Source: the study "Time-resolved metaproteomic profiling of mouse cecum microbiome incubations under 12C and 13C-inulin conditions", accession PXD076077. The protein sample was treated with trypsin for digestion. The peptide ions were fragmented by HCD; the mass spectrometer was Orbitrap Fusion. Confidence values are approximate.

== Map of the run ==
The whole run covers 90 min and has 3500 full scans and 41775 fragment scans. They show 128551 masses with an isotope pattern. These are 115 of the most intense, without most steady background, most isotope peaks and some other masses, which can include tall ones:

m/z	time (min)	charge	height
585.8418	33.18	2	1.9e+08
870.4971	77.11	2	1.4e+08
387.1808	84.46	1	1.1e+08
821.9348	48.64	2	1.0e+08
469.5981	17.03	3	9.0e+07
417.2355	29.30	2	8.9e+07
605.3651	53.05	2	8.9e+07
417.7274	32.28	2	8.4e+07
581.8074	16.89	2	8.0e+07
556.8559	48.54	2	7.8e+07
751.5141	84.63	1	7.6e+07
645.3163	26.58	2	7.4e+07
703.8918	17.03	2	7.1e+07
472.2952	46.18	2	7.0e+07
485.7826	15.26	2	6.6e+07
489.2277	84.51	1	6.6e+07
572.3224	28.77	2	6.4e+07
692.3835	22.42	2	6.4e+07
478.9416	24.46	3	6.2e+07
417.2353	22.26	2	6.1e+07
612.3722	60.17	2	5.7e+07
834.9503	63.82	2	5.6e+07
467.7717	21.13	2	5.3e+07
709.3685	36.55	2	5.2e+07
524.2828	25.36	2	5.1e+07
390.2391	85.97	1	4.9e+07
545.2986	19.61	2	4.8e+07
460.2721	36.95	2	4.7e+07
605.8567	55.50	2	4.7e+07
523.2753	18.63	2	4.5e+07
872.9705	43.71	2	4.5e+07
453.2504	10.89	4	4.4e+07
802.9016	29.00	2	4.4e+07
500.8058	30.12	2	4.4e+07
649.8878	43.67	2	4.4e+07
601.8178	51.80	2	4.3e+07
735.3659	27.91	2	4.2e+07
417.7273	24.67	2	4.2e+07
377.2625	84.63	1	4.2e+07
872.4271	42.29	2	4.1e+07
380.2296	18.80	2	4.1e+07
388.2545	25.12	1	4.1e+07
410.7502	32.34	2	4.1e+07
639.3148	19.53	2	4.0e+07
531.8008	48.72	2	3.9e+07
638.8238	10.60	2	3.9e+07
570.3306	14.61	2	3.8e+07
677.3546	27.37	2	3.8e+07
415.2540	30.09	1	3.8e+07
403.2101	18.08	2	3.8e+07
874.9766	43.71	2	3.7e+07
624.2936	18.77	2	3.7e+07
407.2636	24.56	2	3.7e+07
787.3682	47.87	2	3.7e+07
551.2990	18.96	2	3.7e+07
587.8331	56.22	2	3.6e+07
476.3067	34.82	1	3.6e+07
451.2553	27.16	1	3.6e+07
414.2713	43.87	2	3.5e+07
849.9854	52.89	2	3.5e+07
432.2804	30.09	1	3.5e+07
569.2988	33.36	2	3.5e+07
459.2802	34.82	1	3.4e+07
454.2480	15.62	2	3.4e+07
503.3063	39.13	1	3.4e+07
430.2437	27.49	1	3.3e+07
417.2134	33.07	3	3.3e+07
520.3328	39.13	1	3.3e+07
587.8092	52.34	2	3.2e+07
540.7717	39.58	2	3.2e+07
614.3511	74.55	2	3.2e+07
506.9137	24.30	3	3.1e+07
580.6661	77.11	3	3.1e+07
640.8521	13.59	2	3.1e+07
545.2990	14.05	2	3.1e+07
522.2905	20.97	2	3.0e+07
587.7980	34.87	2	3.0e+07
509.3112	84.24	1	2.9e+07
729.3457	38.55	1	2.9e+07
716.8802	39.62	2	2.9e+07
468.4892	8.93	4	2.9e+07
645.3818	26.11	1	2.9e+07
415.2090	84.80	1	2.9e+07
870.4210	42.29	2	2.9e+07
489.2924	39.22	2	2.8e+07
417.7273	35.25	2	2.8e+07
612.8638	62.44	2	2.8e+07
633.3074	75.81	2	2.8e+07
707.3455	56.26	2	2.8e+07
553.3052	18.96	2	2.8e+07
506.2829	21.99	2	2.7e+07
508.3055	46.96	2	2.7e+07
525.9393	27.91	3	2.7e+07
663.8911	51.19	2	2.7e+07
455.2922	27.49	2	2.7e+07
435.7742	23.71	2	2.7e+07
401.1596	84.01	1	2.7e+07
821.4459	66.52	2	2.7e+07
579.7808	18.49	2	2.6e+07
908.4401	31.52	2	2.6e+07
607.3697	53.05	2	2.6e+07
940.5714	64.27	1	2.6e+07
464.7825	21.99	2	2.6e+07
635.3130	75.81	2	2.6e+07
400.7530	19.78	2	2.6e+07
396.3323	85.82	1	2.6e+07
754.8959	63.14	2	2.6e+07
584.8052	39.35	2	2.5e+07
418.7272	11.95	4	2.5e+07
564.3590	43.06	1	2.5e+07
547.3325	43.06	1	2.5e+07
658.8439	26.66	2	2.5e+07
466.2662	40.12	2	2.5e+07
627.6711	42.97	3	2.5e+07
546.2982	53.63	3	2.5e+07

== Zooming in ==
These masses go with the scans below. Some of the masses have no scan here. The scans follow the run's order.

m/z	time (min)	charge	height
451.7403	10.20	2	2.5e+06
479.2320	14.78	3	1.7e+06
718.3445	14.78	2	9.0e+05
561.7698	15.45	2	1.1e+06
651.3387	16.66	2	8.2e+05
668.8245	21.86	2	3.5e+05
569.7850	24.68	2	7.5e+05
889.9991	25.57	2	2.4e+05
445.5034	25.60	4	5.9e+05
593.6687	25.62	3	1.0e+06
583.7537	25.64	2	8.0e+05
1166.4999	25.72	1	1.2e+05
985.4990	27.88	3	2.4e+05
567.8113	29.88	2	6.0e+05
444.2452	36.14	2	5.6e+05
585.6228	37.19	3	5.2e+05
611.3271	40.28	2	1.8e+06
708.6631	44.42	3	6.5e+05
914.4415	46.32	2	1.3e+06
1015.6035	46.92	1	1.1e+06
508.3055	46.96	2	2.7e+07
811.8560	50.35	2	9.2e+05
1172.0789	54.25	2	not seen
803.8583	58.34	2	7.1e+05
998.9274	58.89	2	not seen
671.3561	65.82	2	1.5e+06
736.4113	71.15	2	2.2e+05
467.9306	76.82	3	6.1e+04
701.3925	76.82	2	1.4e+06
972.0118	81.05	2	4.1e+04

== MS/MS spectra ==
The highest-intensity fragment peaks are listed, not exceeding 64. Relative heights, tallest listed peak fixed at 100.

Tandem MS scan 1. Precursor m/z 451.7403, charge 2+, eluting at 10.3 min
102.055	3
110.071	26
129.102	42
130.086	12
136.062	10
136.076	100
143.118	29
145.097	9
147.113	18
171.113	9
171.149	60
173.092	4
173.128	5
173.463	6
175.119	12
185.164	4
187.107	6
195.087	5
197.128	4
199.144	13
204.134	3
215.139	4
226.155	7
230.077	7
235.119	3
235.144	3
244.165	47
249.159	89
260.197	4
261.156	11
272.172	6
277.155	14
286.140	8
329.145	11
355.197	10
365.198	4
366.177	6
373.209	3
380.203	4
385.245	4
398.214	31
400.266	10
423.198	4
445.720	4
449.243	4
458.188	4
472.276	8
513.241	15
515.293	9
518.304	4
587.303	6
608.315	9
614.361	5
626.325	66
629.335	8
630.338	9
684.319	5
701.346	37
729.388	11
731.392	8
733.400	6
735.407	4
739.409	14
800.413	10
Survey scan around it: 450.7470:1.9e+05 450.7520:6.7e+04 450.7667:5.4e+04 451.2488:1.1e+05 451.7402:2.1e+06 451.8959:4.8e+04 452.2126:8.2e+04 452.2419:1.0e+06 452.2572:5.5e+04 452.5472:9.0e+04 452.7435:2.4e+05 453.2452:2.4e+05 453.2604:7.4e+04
Peak assignments: y1 +K (147.113) | y2 +G (204.134) | y3 +G (261.156) | y4 +H (398.214) | y5 +D (513.241) | y6 +I (626.325) | y7 +I (739.409) | b2 +YI (277.155) | y1-18 (129.102) | y1-17 (130.086) | y2-17 (187.107) | y4-18 (380.203) | y6-18 (608.315) | a2 (249.159) | int HG (195.087) | int IDH (366.177) | int IDHG (423.198) | immonium H (110.071) | immonium Y (136.076)
Peptide matches: {"YIIDHGGK": "very strong"}

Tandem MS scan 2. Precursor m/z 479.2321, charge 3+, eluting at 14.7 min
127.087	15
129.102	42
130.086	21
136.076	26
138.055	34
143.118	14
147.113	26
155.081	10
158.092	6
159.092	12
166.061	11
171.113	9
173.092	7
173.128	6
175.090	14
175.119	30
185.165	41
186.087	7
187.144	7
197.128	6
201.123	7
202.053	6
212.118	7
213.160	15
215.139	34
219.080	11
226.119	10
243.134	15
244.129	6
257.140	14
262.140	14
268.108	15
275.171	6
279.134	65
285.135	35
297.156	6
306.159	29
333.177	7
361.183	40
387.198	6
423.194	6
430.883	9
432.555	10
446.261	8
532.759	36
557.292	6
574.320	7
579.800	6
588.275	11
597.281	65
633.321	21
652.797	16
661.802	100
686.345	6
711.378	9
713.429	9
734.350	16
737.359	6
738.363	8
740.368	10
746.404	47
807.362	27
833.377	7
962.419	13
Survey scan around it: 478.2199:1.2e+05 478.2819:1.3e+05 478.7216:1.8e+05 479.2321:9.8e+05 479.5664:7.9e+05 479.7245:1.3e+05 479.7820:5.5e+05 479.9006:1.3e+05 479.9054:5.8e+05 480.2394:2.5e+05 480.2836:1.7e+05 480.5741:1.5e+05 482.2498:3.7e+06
Peak assignments: y1 +R (175.119) | y3 +GE (361.183) | y7 (807.362) | y9^2 +TR (532.759) | y10^2 +E (597.281) | y11^2 +E (661.802) | b2 +IE (243.134) | y1-17 (158.092) | y10-18^2 (588.275) | y11-18^2 (652.797) | b5-18^2 (306.159) | a2 (215.139) | int ETR (387.198)
Peptide matches: {"IEETRPFSDGER": "very strong"}

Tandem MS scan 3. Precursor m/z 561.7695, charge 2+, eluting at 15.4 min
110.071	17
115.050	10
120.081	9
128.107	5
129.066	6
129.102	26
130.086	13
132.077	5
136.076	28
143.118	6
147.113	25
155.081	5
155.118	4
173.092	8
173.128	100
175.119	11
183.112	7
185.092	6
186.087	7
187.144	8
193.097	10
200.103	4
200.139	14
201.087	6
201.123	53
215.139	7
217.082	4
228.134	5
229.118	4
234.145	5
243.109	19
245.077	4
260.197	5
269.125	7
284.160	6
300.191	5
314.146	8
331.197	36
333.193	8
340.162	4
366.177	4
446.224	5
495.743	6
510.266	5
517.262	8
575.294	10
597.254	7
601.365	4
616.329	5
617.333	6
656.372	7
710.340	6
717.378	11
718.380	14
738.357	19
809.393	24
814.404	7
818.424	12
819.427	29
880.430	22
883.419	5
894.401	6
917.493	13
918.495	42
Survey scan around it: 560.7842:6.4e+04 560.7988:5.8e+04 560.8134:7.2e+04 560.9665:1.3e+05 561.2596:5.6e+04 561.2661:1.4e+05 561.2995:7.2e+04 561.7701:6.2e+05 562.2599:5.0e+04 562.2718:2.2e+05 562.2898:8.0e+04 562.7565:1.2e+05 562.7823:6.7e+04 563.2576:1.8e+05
Peak assignments: y1 +K (147.113) | y2 +W (333.193) | y4 +NQ (575.294) | y5 +Y (738.357) | y6 +A (809.393) | y7 +A (880.430) | b2 +GG (115.050) | b3 +Q (243.109) | b4 +A (314.146) | y1-18 (129.102) | y1-17 (130.086) | immonium Y (136.076)
Peptide matches: {"GGQAAYNQWK": "very strong"}

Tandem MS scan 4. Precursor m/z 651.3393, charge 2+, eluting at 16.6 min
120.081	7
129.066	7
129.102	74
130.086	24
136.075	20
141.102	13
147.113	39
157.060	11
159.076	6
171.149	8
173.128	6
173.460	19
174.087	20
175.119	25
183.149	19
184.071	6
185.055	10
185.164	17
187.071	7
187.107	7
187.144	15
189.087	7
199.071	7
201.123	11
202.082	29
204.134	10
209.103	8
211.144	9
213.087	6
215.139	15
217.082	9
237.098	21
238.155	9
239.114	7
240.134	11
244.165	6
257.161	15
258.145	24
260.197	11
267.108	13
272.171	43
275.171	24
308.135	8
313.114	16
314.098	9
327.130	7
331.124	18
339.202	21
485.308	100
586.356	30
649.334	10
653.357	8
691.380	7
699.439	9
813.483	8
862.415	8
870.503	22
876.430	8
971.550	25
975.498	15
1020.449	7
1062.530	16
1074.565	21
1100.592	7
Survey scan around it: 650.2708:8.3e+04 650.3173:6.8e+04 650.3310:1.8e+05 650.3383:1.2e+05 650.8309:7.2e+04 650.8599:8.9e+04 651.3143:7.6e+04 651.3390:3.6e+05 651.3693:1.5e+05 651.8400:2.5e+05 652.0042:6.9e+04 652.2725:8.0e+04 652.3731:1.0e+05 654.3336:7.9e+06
Peak assignments: y1 +K (147.113) | y2 +Q (275.171) | y4 +PI (485.308) | y5 +T (586.356) | y6 +L (699.439) | y7 +N (813.483) | y8 +G (870.503) | y9 +T (971.550) | y10 +E (1100.592) | b2 +NS (202.082) | b3 +E (331.124) | y1-18 (129.102) | y1-17 (130.086) | y2-18 (257.161) | y2-17 (258.145) | b2-18 (184.071) | b2-17 (185.055) | b3-18 (313.114) | b3-17 (314.098) | a2 (174.087) | int TG (159.076) | int PI-28 (183.149) | int LT-28 (187.144) | int SE-28 (189.087) | int SE-18 (199.071) | int PI (211.144) | int LT (215.139) | int SE (217.082) | int PIQ (339.202)
Peptide matches: {"NSETGNLTPIQK": "very strong"}

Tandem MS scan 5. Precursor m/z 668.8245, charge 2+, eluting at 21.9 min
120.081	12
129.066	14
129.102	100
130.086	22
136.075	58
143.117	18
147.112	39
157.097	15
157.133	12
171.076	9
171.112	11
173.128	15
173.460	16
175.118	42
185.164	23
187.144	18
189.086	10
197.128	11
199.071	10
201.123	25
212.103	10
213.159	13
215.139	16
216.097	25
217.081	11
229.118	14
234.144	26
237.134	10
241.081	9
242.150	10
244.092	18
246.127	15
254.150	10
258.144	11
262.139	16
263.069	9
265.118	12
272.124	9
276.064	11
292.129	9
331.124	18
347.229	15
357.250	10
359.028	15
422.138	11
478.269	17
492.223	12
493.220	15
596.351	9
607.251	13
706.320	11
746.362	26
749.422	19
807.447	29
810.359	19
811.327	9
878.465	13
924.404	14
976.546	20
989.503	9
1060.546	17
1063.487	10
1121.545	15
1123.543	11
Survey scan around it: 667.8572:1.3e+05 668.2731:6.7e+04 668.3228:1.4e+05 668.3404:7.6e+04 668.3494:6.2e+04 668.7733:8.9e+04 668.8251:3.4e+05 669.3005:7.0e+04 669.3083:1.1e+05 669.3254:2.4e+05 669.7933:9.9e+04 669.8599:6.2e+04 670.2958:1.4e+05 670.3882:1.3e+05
Peak assignments: y1 +K (147.112) | y2 +S (234.144) | y3 +L (347.229) | y4 +M (478.269) | y7 +GTI (749.422) | y8 +E (878.465) | y10 +DQ (1121.545) | b2 +TN (216.097) | b3 +D (331.124) | y1-18 (129.102) | y1-17 (130.086) | y9-17 (989.503) | b2-17 (199.071)
Peptide matches: {"TNDQEGTIMLSK": "very strong"}

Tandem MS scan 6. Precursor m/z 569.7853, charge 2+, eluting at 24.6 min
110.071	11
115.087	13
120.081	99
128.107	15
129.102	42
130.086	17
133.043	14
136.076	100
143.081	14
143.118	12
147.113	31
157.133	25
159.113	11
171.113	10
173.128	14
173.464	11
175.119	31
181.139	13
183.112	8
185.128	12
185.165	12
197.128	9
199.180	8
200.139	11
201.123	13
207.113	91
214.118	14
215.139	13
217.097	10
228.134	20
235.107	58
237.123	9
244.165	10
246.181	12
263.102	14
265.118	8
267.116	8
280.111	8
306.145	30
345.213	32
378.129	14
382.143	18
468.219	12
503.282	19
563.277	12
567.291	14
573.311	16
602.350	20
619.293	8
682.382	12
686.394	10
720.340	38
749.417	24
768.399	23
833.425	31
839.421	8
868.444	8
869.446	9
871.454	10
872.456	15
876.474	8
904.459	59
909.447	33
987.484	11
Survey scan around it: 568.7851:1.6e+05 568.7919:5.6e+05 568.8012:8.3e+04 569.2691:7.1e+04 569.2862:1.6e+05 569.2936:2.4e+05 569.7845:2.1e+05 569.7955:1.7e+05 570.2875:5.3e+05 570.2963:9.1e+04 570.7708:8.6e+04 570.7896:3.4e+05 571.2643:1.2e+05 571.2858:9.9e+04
Peak assignments: none
Peptide matches: no confident match

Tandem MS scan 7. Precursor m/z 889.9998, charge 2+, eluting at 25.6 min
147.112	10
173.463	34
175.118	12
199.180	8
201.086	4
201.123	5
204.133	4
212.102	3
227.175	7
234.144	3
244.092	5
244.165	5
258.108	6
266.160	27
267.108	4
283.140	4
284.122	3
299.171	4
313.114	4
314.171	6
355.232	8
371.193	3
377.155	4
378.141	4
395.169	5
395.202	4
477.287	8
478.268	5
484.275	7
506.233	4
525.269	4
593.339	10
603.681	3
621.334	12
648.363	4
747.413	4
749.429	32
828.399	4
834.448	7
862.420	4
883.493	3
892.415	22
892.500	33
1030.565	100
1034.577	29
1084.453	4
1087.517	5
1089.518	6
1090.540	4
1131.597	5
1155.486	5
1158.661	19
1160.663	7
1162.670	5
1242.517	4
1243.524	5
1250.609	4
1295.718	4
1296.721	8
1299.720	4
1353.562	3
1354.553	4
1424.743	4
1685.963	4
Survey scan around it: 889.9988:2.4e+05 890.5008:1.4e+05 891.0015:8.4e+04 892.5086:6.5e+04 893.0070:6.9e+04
Peak assignments: y1 +R (175.118) | y6 (747.413) | y7 +S (834.448) | y9 +PV (1030.565) | y10 +K (1158.661) | y11 +H (1295.718) | y11^2 (648.363) | b2 +LI (227.175) | b3 +Q (355.232) | b4 +E (484.275) | b5 +H (621.334) | b6 +K (749.429) | a2 (199.180) | a5 (593.339) | int IQE (371.193) | int QEH-18 (377.155) | int QEH (395.169) | int EHK (395.202)
Peptide matches: {"LIQEHKPVSPLFNTR": "very strong"}

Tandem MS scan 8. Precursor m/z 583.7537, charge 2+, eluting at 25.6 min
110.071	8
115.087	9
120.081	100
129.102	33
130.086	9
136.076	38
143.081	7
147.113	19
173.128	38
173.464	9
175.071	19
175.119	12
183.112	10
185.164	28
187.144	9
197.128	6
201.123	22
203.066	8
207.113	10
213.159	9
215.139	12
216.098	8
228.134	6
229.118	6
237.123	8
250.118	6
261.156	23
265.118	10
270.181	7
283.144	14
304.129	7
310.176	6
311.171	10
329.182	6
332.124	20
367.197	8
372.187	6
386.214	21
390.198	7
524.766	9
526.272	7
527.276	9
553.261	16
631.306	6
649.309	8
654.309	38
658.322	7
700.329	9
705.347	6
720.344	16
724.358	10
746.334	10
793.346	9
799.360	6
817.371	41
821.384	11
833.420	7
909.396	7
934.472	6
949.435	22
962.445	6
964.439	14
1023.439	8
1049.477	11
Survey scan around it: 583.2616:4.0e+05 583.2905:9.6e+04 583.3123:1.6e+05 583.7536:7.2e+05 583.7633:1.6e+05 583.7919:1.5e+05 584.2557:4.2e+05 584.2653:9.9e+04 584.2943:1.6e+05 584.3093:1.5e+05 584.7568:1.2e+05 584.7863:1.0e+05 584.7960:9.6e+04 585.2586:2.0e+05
Peak assignments: y1 +K (147.113) | y2 +N (261.156) | y3 +E (390.198) | y4 +Y (553.261) | y5 +T (654.309) | y6 +Y (817.371) | y7 +F (964.439) | b2 +DS (203.066) | y1-18 (129.102) | y1-17 (130.086) | y3-18 (372.187) | y6-18 (799.360) | b3-18 (332.124) | a2 (175.071) | int YT-28 (237.123) | int YT (265.118) | immonium F (120.081) | immonium Y (136.076)
Peptide matches: {"DSFYTYENK": "very strong"}

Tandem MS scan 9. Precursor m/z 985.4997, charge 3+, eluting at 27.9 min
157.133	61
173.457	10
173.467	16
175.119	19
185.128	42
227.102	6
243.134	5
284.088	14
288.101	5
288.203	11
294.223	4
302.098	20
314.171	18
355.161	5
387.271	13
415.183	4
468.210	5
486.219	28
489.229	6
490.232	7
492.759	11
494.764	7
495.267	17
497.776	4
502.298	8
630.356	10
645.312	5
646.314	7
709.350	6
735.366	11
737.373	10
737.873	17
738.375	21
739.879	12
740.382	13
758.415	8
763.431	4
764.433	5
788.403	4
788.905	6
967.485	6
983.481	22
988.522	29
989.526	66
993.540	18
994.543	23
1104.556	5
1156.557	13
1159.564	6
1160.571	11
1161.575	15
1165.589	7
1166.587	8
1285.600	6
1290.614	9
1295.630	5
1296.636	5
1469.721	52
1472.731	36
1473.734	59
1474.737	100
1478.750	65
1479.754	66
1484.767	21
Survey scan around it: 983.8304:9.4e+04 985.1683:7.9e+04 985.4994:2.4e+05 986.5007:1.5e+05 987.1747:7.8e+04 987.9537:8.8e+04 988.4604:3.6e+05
Peak assignments: y1 +R (175.119) | y2 +L (288.203) | b8 (993.540) | b13 (1478.750) | b13^2 (739.879) | b13^2 M+1 (740.382) | b8 M+1 (994.543) | b13 M+1 (1479.754)
Peptide matches: {"VLFYNKDLLDEAGVDPASITDWDSLR with an M+2 precursor": "very weak"}

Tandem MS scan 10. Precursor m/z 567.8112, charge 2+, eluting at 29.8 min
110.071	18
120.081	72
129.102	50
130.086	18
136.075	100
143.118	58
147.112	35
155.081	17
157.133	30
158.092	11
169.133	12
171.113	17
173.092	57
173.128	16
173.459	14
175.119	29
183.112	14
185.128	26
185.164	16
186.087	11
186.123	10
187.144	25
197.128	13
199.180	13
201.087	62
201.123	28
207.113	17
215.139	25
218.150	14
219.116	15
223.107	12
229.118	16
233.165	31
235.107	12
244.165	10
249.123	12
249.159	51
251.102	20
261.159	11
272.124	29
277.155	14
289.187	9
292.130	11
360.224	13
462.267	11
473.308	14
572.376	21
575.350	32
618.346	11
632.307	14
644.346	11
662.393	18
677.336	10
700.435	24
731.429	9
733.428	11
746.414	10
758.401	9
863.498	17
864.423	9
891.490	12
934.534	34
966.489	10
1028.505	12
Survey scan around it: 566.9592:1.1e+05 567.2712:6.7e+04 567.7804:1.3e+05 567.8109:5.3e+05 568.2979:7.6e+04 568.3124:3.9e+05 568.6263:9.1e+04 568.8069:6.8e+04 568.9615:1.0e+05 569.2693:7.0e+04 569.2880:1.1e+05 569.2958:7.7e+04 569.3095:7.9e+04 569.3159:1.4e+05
Peak assignments: y1 +K (147.112) | y2 +A (218.150) | y3 +A (289.187) | y4 +A (360.224) | y5 +L (473.308) | y6 +V (572.376) | y7 +Q (700.435) | y8 +Y (863.498) | y9 +A (934.534) | b2 +AE (201.087) | b3 +A (272.124) | y1-18 (129.102) | y1-17 (130.086) | y2-17 (201.123) | a2 (173.092) | immonium Y (136.075)
Peptide matches: {"AEAYQVLAAAK": "very strong"}

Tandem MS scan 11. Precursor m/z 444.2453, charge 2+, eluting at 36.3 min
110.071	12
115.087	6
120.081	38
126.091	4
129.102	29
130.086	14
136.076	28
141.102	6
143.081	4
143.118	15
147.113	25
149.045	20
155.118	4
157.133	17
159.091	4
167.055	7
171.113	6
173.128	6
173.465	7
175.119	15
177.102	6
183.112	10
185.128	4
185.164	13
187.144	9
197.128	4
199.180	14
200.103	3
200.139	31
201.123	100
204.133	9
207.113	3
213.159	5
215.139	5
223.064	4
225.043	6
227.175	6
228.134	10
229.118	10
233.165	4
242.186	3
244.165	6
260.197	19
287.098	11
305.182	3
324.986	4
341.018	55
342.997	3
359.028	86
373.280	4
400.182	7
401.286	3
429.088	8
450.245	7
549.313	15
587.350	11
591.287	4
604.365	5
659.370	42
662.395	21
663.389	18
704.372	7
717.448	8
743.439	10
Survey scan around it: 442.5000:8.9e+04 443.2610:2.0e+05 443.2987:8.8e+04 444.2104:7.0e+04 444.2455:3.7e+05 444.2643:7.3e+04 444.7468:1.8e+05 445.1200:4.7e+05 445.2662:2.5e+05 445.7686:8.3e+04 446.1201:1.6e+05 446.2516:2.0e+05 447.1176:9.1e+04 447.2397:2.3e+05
Peak assignments: y1 +K (147.113) | y2 +L (260.197) | y3 +L (373.280) | y6 +GND (659.370) | b2 +DL (229.118) | b4 +GN (400.182) | y1-18 (129.102) | y1-17 (130.086) | y2-18 (242.186) | a2 (201.123) | int GND (287.098)
Peptide matches: {"DLGNDLLK": "moderate"}

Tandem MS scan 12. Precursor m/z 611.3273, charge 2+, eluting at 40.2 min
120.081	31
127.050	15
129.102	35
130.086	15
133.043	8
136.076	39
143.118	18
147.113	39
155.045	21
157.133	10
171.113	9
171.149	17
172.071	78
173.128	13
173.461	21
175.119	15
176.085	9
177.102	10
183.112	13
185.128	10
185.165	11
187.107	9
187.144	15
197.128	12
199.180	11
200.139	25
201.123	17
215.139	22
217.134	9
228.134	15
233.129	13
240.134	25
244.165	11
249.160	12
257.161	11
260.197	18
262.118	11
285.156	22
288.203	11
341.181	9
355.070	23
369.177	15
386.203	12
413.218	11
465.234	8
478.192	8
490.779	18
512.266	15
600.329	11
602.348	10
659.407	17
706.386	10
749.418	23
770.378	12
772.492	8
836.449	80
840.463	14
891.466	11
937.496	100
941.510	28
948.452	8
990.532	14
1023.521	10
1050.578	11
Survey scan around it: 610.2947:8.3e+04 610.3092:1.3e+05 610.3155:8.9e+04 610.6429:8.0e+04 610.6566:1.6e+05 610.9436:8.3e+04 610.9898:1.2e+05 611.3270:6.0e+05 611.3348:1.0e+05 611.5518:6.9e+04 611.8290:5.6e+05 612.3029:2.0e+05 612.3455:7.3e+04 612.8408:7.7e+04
Peak assignments: y1 +K (147.113) | y2 +I (260.197) | y5 +NEV (602.348) | y6 +F (749.418) | y7 +S (836.449) | y8 +T (937.496) | y9 +I (1050.578) | b2 +GN (172.071) | b3 +I (285.156) | b4 +T (386.203) | y1-18 (129.102) | y1-17 (130.086) | b2-17 (155.045) | b4-17 (369.177) | a3 (257.161) | int IT-28 (187.144) | int IT-18 (197.128) | int NI-28 (200.139) | int IT (215.139) | int NI (228.134) | int FN (262.118) | int SFNE (478.192) | immonium F (120.081)
Peptide matches: {"GNITSFNEVIK": "very strong"}

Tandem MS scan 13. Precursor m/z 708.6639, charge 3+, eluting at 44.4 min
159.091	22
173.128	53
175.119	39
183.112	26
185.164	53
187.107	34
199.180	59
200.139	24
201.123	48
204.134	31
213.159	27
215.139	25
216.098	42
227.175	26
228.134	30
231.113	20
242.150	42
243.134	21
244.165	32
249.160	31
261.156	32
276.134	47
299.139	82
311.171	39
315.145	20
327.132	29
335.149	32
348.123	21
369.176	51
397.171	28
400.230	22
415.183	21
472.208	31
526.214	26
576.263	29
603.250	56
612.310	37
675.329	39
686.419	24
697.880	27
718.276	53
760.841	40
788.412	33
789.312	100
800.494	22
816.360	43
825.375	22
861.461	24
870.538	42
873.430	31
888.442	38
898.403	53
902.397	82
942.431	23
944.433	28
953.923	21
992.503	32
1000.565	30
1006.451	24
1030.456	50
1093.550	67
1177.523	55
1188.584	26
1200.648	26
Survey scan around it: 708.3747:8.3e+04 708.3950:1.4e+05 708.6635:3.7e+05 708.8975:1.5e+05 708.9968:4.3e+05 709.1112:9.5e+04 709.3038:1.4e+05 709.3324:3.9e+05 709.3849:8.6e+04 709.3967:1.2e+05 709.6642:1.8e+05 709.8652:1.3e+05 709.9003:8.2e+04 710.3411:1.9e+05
Peak assignments: y1 +R (175.119) | y2 +C[Carbamidomethyl] (335.149) | y3 +H (472.208) | y4 +M (603.250) | y5 +D (718.276) | y6 +A (789.312) | y7 +L (902.397) | y8 +Q (1030.456) | y9 +F (1177.523) | y12^2 +NTQ (760.841) | y14^2 +FQ (898.403) | b2 +LS (201.123) | y13-17^2 (816.360) | y15-17^2 (953.923) | b2-18 (183.112) | b3-18 (311.171) | a2 (173.128)
Peptide matches: {"LSQFQNTQFQLADMHC[Carbamidomethyl]R": "very strong"}

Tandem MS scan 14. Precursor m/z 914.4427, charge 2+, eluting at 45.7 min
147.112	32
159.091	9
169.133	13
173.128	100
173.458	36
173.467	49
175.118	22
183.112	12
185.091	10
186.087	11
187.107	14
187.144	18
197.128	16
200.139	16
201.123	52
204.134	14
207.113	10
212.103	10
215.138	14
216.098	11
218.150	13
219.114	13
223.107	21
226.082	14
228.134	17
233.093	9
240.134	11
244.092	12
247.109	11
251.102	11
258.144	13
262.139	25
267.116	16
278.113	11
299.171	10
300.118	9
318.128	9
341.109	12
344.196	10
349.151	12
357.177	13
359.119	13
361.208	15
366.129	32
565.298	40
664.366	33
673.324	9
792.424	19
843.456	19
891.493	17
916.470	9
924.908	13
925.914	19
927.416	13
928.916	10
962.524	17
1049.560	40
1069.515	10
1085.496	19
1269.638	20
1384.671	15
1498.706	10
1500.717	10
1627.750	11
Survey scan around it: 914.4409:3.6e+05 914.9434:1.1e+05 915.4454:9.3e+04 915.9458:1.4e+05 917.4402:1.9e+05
Peak assignments: y1 +K (147.112) | y2 +D (262.139) | y3 +V (361.208) | y5 +GF (565.298) | y6 +V (664.366) | y7 +Q (792.424) | y8 +V (891.493) | y9 +A (962.524) | y10 +S (1049.560) | y12 +GY (1269.638) | y13 +D (1384.671) | y14 +N (1498.706) | y15 +E (1627.750) | b2 +TV (201.123) | b2-18 (183.112) | a2 (173.128) | int SAV-18 (240.134) | int SAV (258.144) | int AVQ (299.171) | int END-18 (341.109) | int END (359.119)
Peptide matches: {"TVENDGYSAVQVGFVDK": "very strong"}

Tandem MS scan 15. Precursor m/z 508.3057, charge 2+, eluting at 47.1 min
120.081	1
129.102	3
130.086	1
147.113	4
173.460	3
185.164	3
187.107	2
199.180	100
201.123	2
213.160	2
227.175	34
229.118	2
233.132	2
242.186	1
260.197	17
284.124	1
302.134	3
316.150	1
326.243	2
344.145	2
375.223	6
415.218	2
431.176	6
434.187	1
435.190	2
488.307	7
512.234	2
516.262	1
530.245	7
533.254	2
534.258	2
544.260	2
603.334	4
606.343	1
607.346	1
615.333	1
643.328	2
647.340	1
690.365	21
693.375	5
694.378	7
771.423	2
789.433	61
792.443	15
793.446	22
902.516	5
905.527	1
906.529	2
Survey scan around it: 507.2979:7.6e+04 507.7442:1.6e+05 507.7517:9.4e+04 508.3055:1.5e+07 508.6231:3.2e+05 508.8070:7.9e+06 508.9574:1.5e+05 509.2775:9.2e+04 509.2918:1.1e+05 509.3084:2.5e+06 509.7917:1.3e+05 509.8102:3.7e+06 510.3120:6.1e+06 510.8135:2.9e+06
Peak assignments: y1 +K (147.113) | y2 +L (260.197) | y3 +D (375.223) | y4 +L (488.307) | y5 +D (603.334) | y6 +S (690.365) | y7 +V (789.433) | y8 +I (902.516) | b2 +LI (227.175) | b3 +V (326.243) | y1-18 (129.102) | y1-17 (130.086) | y2-18 (242.186) | y7-18 (771.423) | a2 (199.180) | int IV-28 (185.164) | int VS (187.107) | int DL-28 (201.123) | int IV (213.160) | int DL (229.118) | int VSD-18 (284.124) | int VSD (302.134) | int SDL (316.150) | int DLD (344.145) | int IVSD (415.218) | int SDLD (431.176)
Peptide matches: {"LIVSDLDLK": "very strong"}

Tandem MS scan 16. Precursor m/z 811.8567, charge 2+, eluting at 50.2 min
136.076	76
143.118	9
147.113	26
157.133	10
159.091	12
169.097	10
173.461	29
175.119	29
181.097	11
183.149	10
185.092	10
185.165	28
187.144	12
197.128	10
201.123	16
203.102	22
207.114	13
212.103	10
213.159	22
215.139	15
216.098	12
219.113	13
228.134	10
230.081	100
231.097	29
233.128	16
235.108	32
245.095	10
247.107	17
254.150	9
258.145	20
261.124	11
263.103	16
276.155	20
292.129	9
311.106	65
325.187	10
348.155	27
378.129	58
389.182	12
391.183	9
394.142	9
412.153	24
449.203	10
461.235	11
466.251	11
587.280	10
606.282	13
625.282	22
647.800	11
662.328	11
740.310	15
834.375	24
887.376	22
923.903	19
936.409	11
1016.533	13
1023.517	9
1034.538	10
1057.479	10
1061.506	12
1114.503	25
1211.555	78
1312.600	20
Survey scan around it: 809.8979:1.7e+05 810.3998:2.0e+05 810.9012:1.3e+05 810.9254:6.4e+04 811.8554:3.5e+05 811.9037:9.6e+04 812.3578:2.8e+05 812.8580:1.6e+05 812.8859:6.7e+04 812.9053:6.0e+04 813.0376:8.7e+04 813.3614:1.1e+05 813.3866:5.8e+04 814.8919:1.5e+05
Peak assignments: y1 +K (147.113) | y2 +E (276.155) | y3 +D (391.183) | y5 +AY (625.282) | y6 +D (740.310) | y7 +F (887.376) | y9 +GI (1057.479) | y10 +G (1114.503) | y11 +P (1211.555) | y11^2 (606.282) | y12 +T (1312.600) | b2 +YM[Oxidation] (311.106) | b3 +T (412.153) | y2-18 (258.145) | y12-18^2 (647.800) | b2-64 (247.107) | b3-64 (348.155) | b3-18 (394.142) | int PGG (212.103) | int GGI (228.134) | int PGGI (325.187) | int PGGIFD (587.280) | immonium Y (136.076)
Peptide matches: {"YM[Oxidation]TPGGIFDAYDEK": "very strong"}

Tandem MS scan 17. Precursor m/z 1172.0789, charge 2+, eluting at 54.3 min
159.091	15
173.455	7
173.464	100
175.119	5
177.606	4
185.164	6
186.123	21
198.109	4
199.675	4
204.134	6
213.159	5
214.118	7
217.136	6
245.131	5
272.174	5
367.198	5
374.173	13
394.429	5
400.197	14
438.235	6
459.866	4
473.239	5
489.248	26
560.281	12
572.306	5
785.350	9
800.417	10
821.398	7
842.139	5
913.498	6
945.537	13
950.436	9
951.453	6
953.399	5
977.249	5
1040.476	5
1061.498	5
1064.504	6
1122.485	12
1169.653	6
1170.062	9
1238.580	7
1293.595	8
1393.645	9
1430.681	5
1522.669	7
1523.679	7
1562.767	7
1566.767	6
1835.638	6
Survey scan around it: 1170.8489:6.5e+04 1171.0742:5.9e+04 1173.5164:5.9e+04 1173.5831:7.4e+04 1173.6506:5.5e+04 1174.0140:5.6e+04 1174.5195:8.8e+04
Peak assignments: y2 +GK (204.134) | y3 +Y (367.198) | y4 +A (438.235) | y11 (1238.580) | y14 +PNI (1562.767) | b2 +MI (245.131) | b3 +E (374.173) | y2-18 (186.123) | a2 (217.136)
Peptide matches: {"MIEFEKPNITVVDQEEAYGK with an M+3 precursor": "strong"}

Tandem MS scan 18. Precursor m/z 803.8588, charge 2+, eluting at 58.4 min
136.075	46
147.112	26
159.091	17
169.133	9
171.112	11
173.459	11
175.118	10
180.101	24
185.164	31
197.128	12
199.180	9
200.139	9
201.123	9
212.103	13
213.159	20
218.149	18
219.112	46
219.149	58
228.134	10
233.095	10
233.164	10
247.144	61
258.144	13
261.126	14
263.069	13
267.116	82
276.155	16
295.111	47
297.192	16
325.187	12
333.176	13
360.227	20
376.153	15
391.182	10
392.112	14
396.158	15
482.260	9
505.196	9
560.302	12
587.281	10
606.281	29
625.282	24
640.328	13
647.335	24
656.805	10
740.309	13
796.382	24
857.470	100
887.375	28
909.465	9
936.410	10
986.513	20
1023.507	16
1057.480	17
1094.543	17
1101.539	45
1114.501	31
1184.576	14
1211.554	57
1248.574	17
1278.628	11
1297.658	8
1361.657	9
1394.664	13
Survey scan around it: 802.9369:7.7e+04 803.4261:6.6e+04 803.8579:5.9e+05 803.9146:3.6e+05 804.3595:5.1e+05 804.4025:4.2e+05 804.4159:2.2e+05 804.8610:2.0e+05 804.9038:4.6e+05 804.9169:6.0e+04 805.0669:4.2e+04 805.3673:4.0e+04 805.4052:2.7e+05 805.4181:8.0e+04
Compared with scan 16, this peptide measures about 16.00 Da lighter. Shared peaks include that scan's y3, y5, y6, y7, y9, y10, y11 and y11^2. Shifted by that mass: scan 16's b2 to 295.111, b3 to 396.158.
Peak assignments: y1 +K (147.112) | y2 +E (276.155) | y3 +D (391.182) | y5 +AY (625.282) | y6 +D (740.309) | y7 +F (887.375) | y9 +GI (1057.480) | y10 +G (1114.501) | y11 +P (1211.554) | y11^2 (606.281) | y12^2 +T (656.805) | b2 +YM (295.111) | b3 +T (396.158) | y2-18 (258.144) | a2 (267.116) | int PGG (212.103) | int GGI (228.134) | int PGGI (325.187) | int PGGIFD (587.281) | immonium Y (136.075)
Peptide matches: {"YMTPGGIFDAYDEK": "very strong"}
Likely co-fragmented peptide: VLGGWANIANEYATK, 2+, precursor 803.92. Ions: b2 (213.159) | y4 (482.260) | y7 (796.382) | y8 (909.465) | y9 (1023.507) | y10 (1094.543) | y13 (1394.664)

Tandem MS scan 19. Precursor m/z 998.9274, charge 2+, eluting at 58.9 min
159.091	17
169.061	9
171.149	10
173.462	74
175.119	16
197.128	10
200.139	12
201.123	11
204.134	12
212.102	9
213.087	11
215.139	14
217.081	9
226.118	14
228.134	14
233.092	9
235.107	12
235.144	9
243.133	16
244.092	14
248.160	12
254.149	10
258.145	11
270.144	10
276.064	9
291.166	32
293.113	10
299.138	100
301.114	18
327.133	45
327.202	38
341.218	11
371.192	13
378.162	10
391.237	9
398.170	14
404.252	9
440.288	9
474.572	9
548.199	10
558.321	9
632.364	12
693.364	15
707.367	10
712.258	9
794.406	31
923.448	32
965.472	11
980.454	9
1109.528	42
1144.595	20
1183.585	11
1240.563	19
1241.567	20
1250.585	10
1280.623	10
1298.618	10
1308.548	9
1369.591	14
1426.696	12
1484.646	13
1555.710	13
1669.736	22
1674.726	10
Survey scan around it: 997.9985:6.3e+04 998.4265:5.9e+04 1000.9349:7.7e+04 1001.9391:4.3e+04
Peak assignments: y3 +MLK (391.237) | y6 +SQS (693.364) | y7 +T (794.406) | y8 +E (923.448) | y9 +W (1109.528) | y10 +M (1240.563) | y12 +DE (1484.646) | b2 +YY (327.133) | b3 +A (398.170) | a2 (299.138) | int AND (301.114) | immonium W (159.091) | y10 M+1 (1241.567)
Peptide matches: {"YYANDEMWETSQSMLK with an M+1 precursor": "very strong"}

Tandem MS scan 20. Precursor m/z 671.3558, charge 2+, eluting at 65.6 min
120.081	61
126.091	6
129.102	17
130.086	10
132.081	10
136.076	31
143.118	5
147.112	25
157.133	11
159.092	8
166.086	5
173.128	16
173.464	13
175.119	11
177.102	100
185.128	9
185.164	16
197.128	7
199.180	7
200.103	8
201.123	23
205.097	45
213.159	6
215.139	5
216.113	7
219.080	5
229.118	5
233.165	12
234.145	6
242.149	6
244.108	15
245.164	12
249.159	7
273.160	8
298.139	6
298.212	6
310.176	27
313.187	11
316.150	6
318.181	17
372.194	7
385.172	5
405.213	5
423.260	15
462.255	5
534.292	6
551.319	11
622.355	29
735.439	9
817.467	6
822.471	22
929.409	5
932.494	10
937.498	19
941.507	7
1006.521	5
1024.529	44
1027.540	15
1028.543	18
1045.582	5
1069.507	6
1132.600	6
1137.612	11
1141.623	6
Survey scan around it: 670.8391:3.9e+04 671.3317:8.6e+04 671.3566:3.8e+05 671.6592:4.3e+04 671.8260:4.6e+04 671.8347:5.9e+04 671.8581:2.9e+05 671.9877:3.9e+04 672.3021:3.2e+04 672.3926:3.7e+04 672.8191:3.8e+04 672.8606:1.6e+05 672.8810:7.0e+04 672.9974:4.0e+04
Peak assignments: y1 +K (147.112) | y2 +Y (310.176) | y3 +I (423.260) | y4 +Q (551.319) | y5 +A (622.355) | y6 +I (735.439) | y7 +S (822.471) | y8 +D (937.498) | y9 +S (1024.529) | y10 +L (1137.612) | b2 +GF (205.097) | b3 +L (318.181) | b4 +S (405.213) | y1-18 (129.102) | y1-17 (130.086) | y4-17 (534.292) | y9-18 (1006.521) | a2 (177.102) | int IA-28 (157.133) | int LS-28 (173.128) | int IA (185.128) | int AQ (200.103) | int LS (201.123) | int QI (242.149) | int LSD-18 (298.139) | int IAQ (313.187) | int LSD (316.150) | immonium F (120.081) | immonium Y (136.076)
Peptide matches: {"GFLSDSIAQIYK": "very strong"}

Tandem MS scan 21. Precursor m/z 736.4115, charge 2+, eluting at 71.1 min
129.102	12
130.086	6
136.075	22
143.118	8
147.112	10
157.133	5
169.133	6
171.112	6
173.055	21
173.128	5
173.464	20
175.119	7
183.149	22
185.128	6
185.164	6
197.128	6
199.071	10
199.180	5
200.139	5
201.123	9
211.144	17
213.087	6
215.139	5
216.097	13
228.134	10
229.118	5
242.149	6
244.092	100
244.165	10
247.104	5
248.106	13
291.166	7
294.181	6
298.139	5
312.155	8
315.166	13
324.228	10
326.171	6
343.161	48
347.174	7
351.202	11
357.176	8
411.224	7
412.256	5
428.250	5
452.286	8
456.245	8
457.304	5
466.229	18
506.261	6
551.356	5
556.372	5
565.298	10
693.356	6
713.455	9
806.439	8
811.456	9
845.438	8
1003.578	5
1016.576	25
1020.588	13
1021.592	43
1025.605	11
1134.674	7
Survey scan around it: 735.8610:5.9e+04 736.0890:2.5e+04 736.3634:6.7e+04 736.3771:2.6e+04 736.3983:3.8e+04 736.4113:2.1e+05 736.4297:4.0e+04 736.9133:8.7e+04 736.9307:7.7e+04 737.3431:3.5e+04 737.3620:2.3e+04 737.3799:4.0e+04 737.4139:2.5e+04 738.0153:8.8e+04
Peak assignments: y1 +K (147.112) | y2 +F (294.181) | y3 +G (351.202) | y4 +N[Deamidated] (466.229) | y5 +V (565.298) | y6 +Q (693.356) | y7 +I (806.439) | y9 +PI (1016.576) | b2 +DG (173.055) | b3 +A (244.092) | b4 +V (343.161) | b5 +L (456.245) | y1-18 (129.102) | y1-17 (130.086) | a3 (216.097) | a4 (315.166) | a5 (428.250) | int GAV (228.134) | int LPI (324.228) | int PIIQ (452.286) | int PIIQV (551.356)
Peptide matches: {"DGAVLPIIQVN[Deamidated]GFK": "very strong"}

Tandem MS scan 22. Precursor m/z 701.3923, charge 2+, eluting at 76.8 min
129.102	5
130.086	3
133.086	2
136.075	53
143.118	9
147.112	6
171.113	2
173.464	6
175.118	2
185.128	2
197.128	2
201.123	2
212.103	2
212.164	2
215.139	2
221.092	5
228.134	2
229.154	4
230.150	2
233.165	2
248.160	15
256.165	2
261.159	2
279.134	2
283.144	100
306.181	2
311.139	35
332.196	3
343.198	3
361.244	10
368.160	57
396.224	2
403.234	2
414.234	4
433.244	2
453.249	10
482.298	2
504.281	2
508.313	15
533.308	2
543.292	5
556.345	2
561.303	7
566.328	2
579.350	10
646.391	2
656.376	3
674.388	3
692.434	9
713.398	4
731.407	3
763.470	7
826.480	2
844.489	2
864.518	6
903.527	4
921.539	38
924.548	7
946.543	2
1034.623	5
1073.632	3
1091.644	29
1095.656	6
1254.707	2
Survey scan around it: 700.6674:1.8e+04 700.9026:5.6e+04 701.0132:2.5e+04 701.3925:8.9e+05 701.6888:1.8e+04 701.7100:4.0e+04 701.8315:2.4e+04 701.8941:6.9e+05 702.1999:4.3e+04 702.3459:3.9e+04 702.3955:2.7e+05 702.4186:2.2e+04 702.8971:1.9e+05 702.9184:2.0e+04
Peak assignments: y1 +K (147.112) | y2 +T (248.160) | y3 +I (361.244) | y4 +F (508.313) | y5 +A (579.350) | y6 +L (692.434) | y7 +A (763.470) | y8 +T (864.518) | y9 +G (921.539) | y10 +I (1034.623) | y11 +G (1091.644) | y12 +Y (1254.707) | b2 +FY (311.139) | b3 +G (368.160) | y1-18 (129.102) | y1-17 (130.086) | y2-18 (230.150) | y9-18 (903.527) | y11-18 (1073.632) | a2 (283.144) | int GI-28 (143.118) | int GI (171.113) | int AL (185.128) | int IT-18 (197.128) | int IT (215.139) | int YG (221.092) | int GIG (228.134) | int FI-28 (233.165) | int ALA (256.165) | int FI (261.159) | int LAF (332.196) | int IGTA (343.198) | int ALAF (403.234) | int AFIT (433.244) | immonium Y (136.075)
Peptide matches: {"FYGIGTALAFITK": "very strong"}

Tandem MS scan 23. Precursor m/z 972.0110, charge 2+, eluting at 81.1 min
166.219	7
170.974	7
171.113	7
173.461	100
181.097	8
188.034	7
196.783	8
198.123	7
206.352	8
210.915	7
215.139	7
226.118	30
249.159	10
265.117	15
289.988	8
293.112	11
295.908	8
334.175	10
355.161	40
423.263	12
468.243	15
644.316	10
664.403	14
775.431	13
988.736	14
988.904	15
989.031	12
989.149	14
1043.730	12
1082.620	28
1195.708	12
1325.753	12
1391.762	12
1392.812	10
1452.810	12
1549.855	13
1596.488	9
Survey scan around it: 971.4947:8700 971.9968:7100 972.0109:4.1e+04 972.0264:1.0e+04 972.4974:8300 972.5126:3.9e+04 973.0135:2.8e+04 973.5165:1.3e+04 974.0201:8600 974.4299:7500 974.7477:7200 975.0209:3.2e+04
Peak assignments: y3 +YIK (423.263) | y5 +LQ (664.403) | y9 (1082.620) | y10 +I (1195.708) | y12 +QE (1452.810) | y13 +P (1549.855) | y13^2 (775.431) | b2 +EY (293.112) | a2 (265.117) | int PQE (355.161) | int PQEI (468.243)
Peptide matches: {"EYTPQEISAFILQYIK": "strong"}

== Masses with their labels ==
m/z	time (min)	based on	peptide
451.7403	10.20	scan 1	YIIDHGGK
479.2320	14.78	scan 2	IEETRPFSDGER
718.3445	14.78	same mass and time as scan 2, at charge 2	IEETRPFSDGER
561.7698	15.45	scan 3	GGQAAYNQWK
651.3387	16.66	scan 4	NSETGNLTPIQK
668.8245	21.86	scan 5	TNDQEGTIMLSK
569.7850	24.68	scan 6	unlabelled
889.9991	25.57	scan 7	LIQEHKPVSPLFNTR
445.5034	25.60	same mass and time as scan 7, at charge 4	LIQEHKPVSPLFNTR
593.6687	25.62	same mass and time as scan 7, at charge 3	LIQEHKPVSPLFNTR
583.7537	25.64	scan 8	DSFYTYENK
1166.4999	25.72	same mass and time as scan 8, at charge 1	DSFYTYENK
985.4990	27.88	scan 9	VLFYNKDLLDEAGVDPASITDWDSLR with an M+2 precursor (only a guess)
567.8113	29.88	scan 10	AEAYQVLAAAK
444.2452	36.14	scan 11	DLGNDLLK (uncertain)
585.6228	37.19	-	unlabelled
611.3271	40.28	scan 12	GNITSFNEVIK
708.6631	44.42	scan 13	LSQFQNTQFQLADMHC[Carbamidomethyl]R
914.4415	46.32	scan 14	TVENDGYSAVQVGFVDK
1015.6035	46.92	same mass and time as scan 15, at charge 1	LIVSDLDLK
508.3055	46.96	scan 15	LIVSDLDLK
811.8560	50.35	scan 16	YM[Oxidation]TPGGIFDAYDEK
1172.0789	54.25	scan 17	MIEFEKPNITVVDQEEAYGK with an M+3 precursor
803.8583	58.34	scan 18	YMTPGGIFDAYDEK
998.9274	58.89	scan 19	YYANDEMWETSQSMLK with an M+1 precursor
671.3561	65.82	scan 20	GFLSDSIAQIYK
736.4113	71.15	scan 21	DGAVLPIIQVN[Deamidated]GFK
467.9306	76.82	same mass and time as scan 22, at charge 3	FYGIGTALAFITK
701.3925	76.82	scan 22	FYGIGTALAFITK
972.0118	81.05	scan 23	EYTPQEISAFILQYIK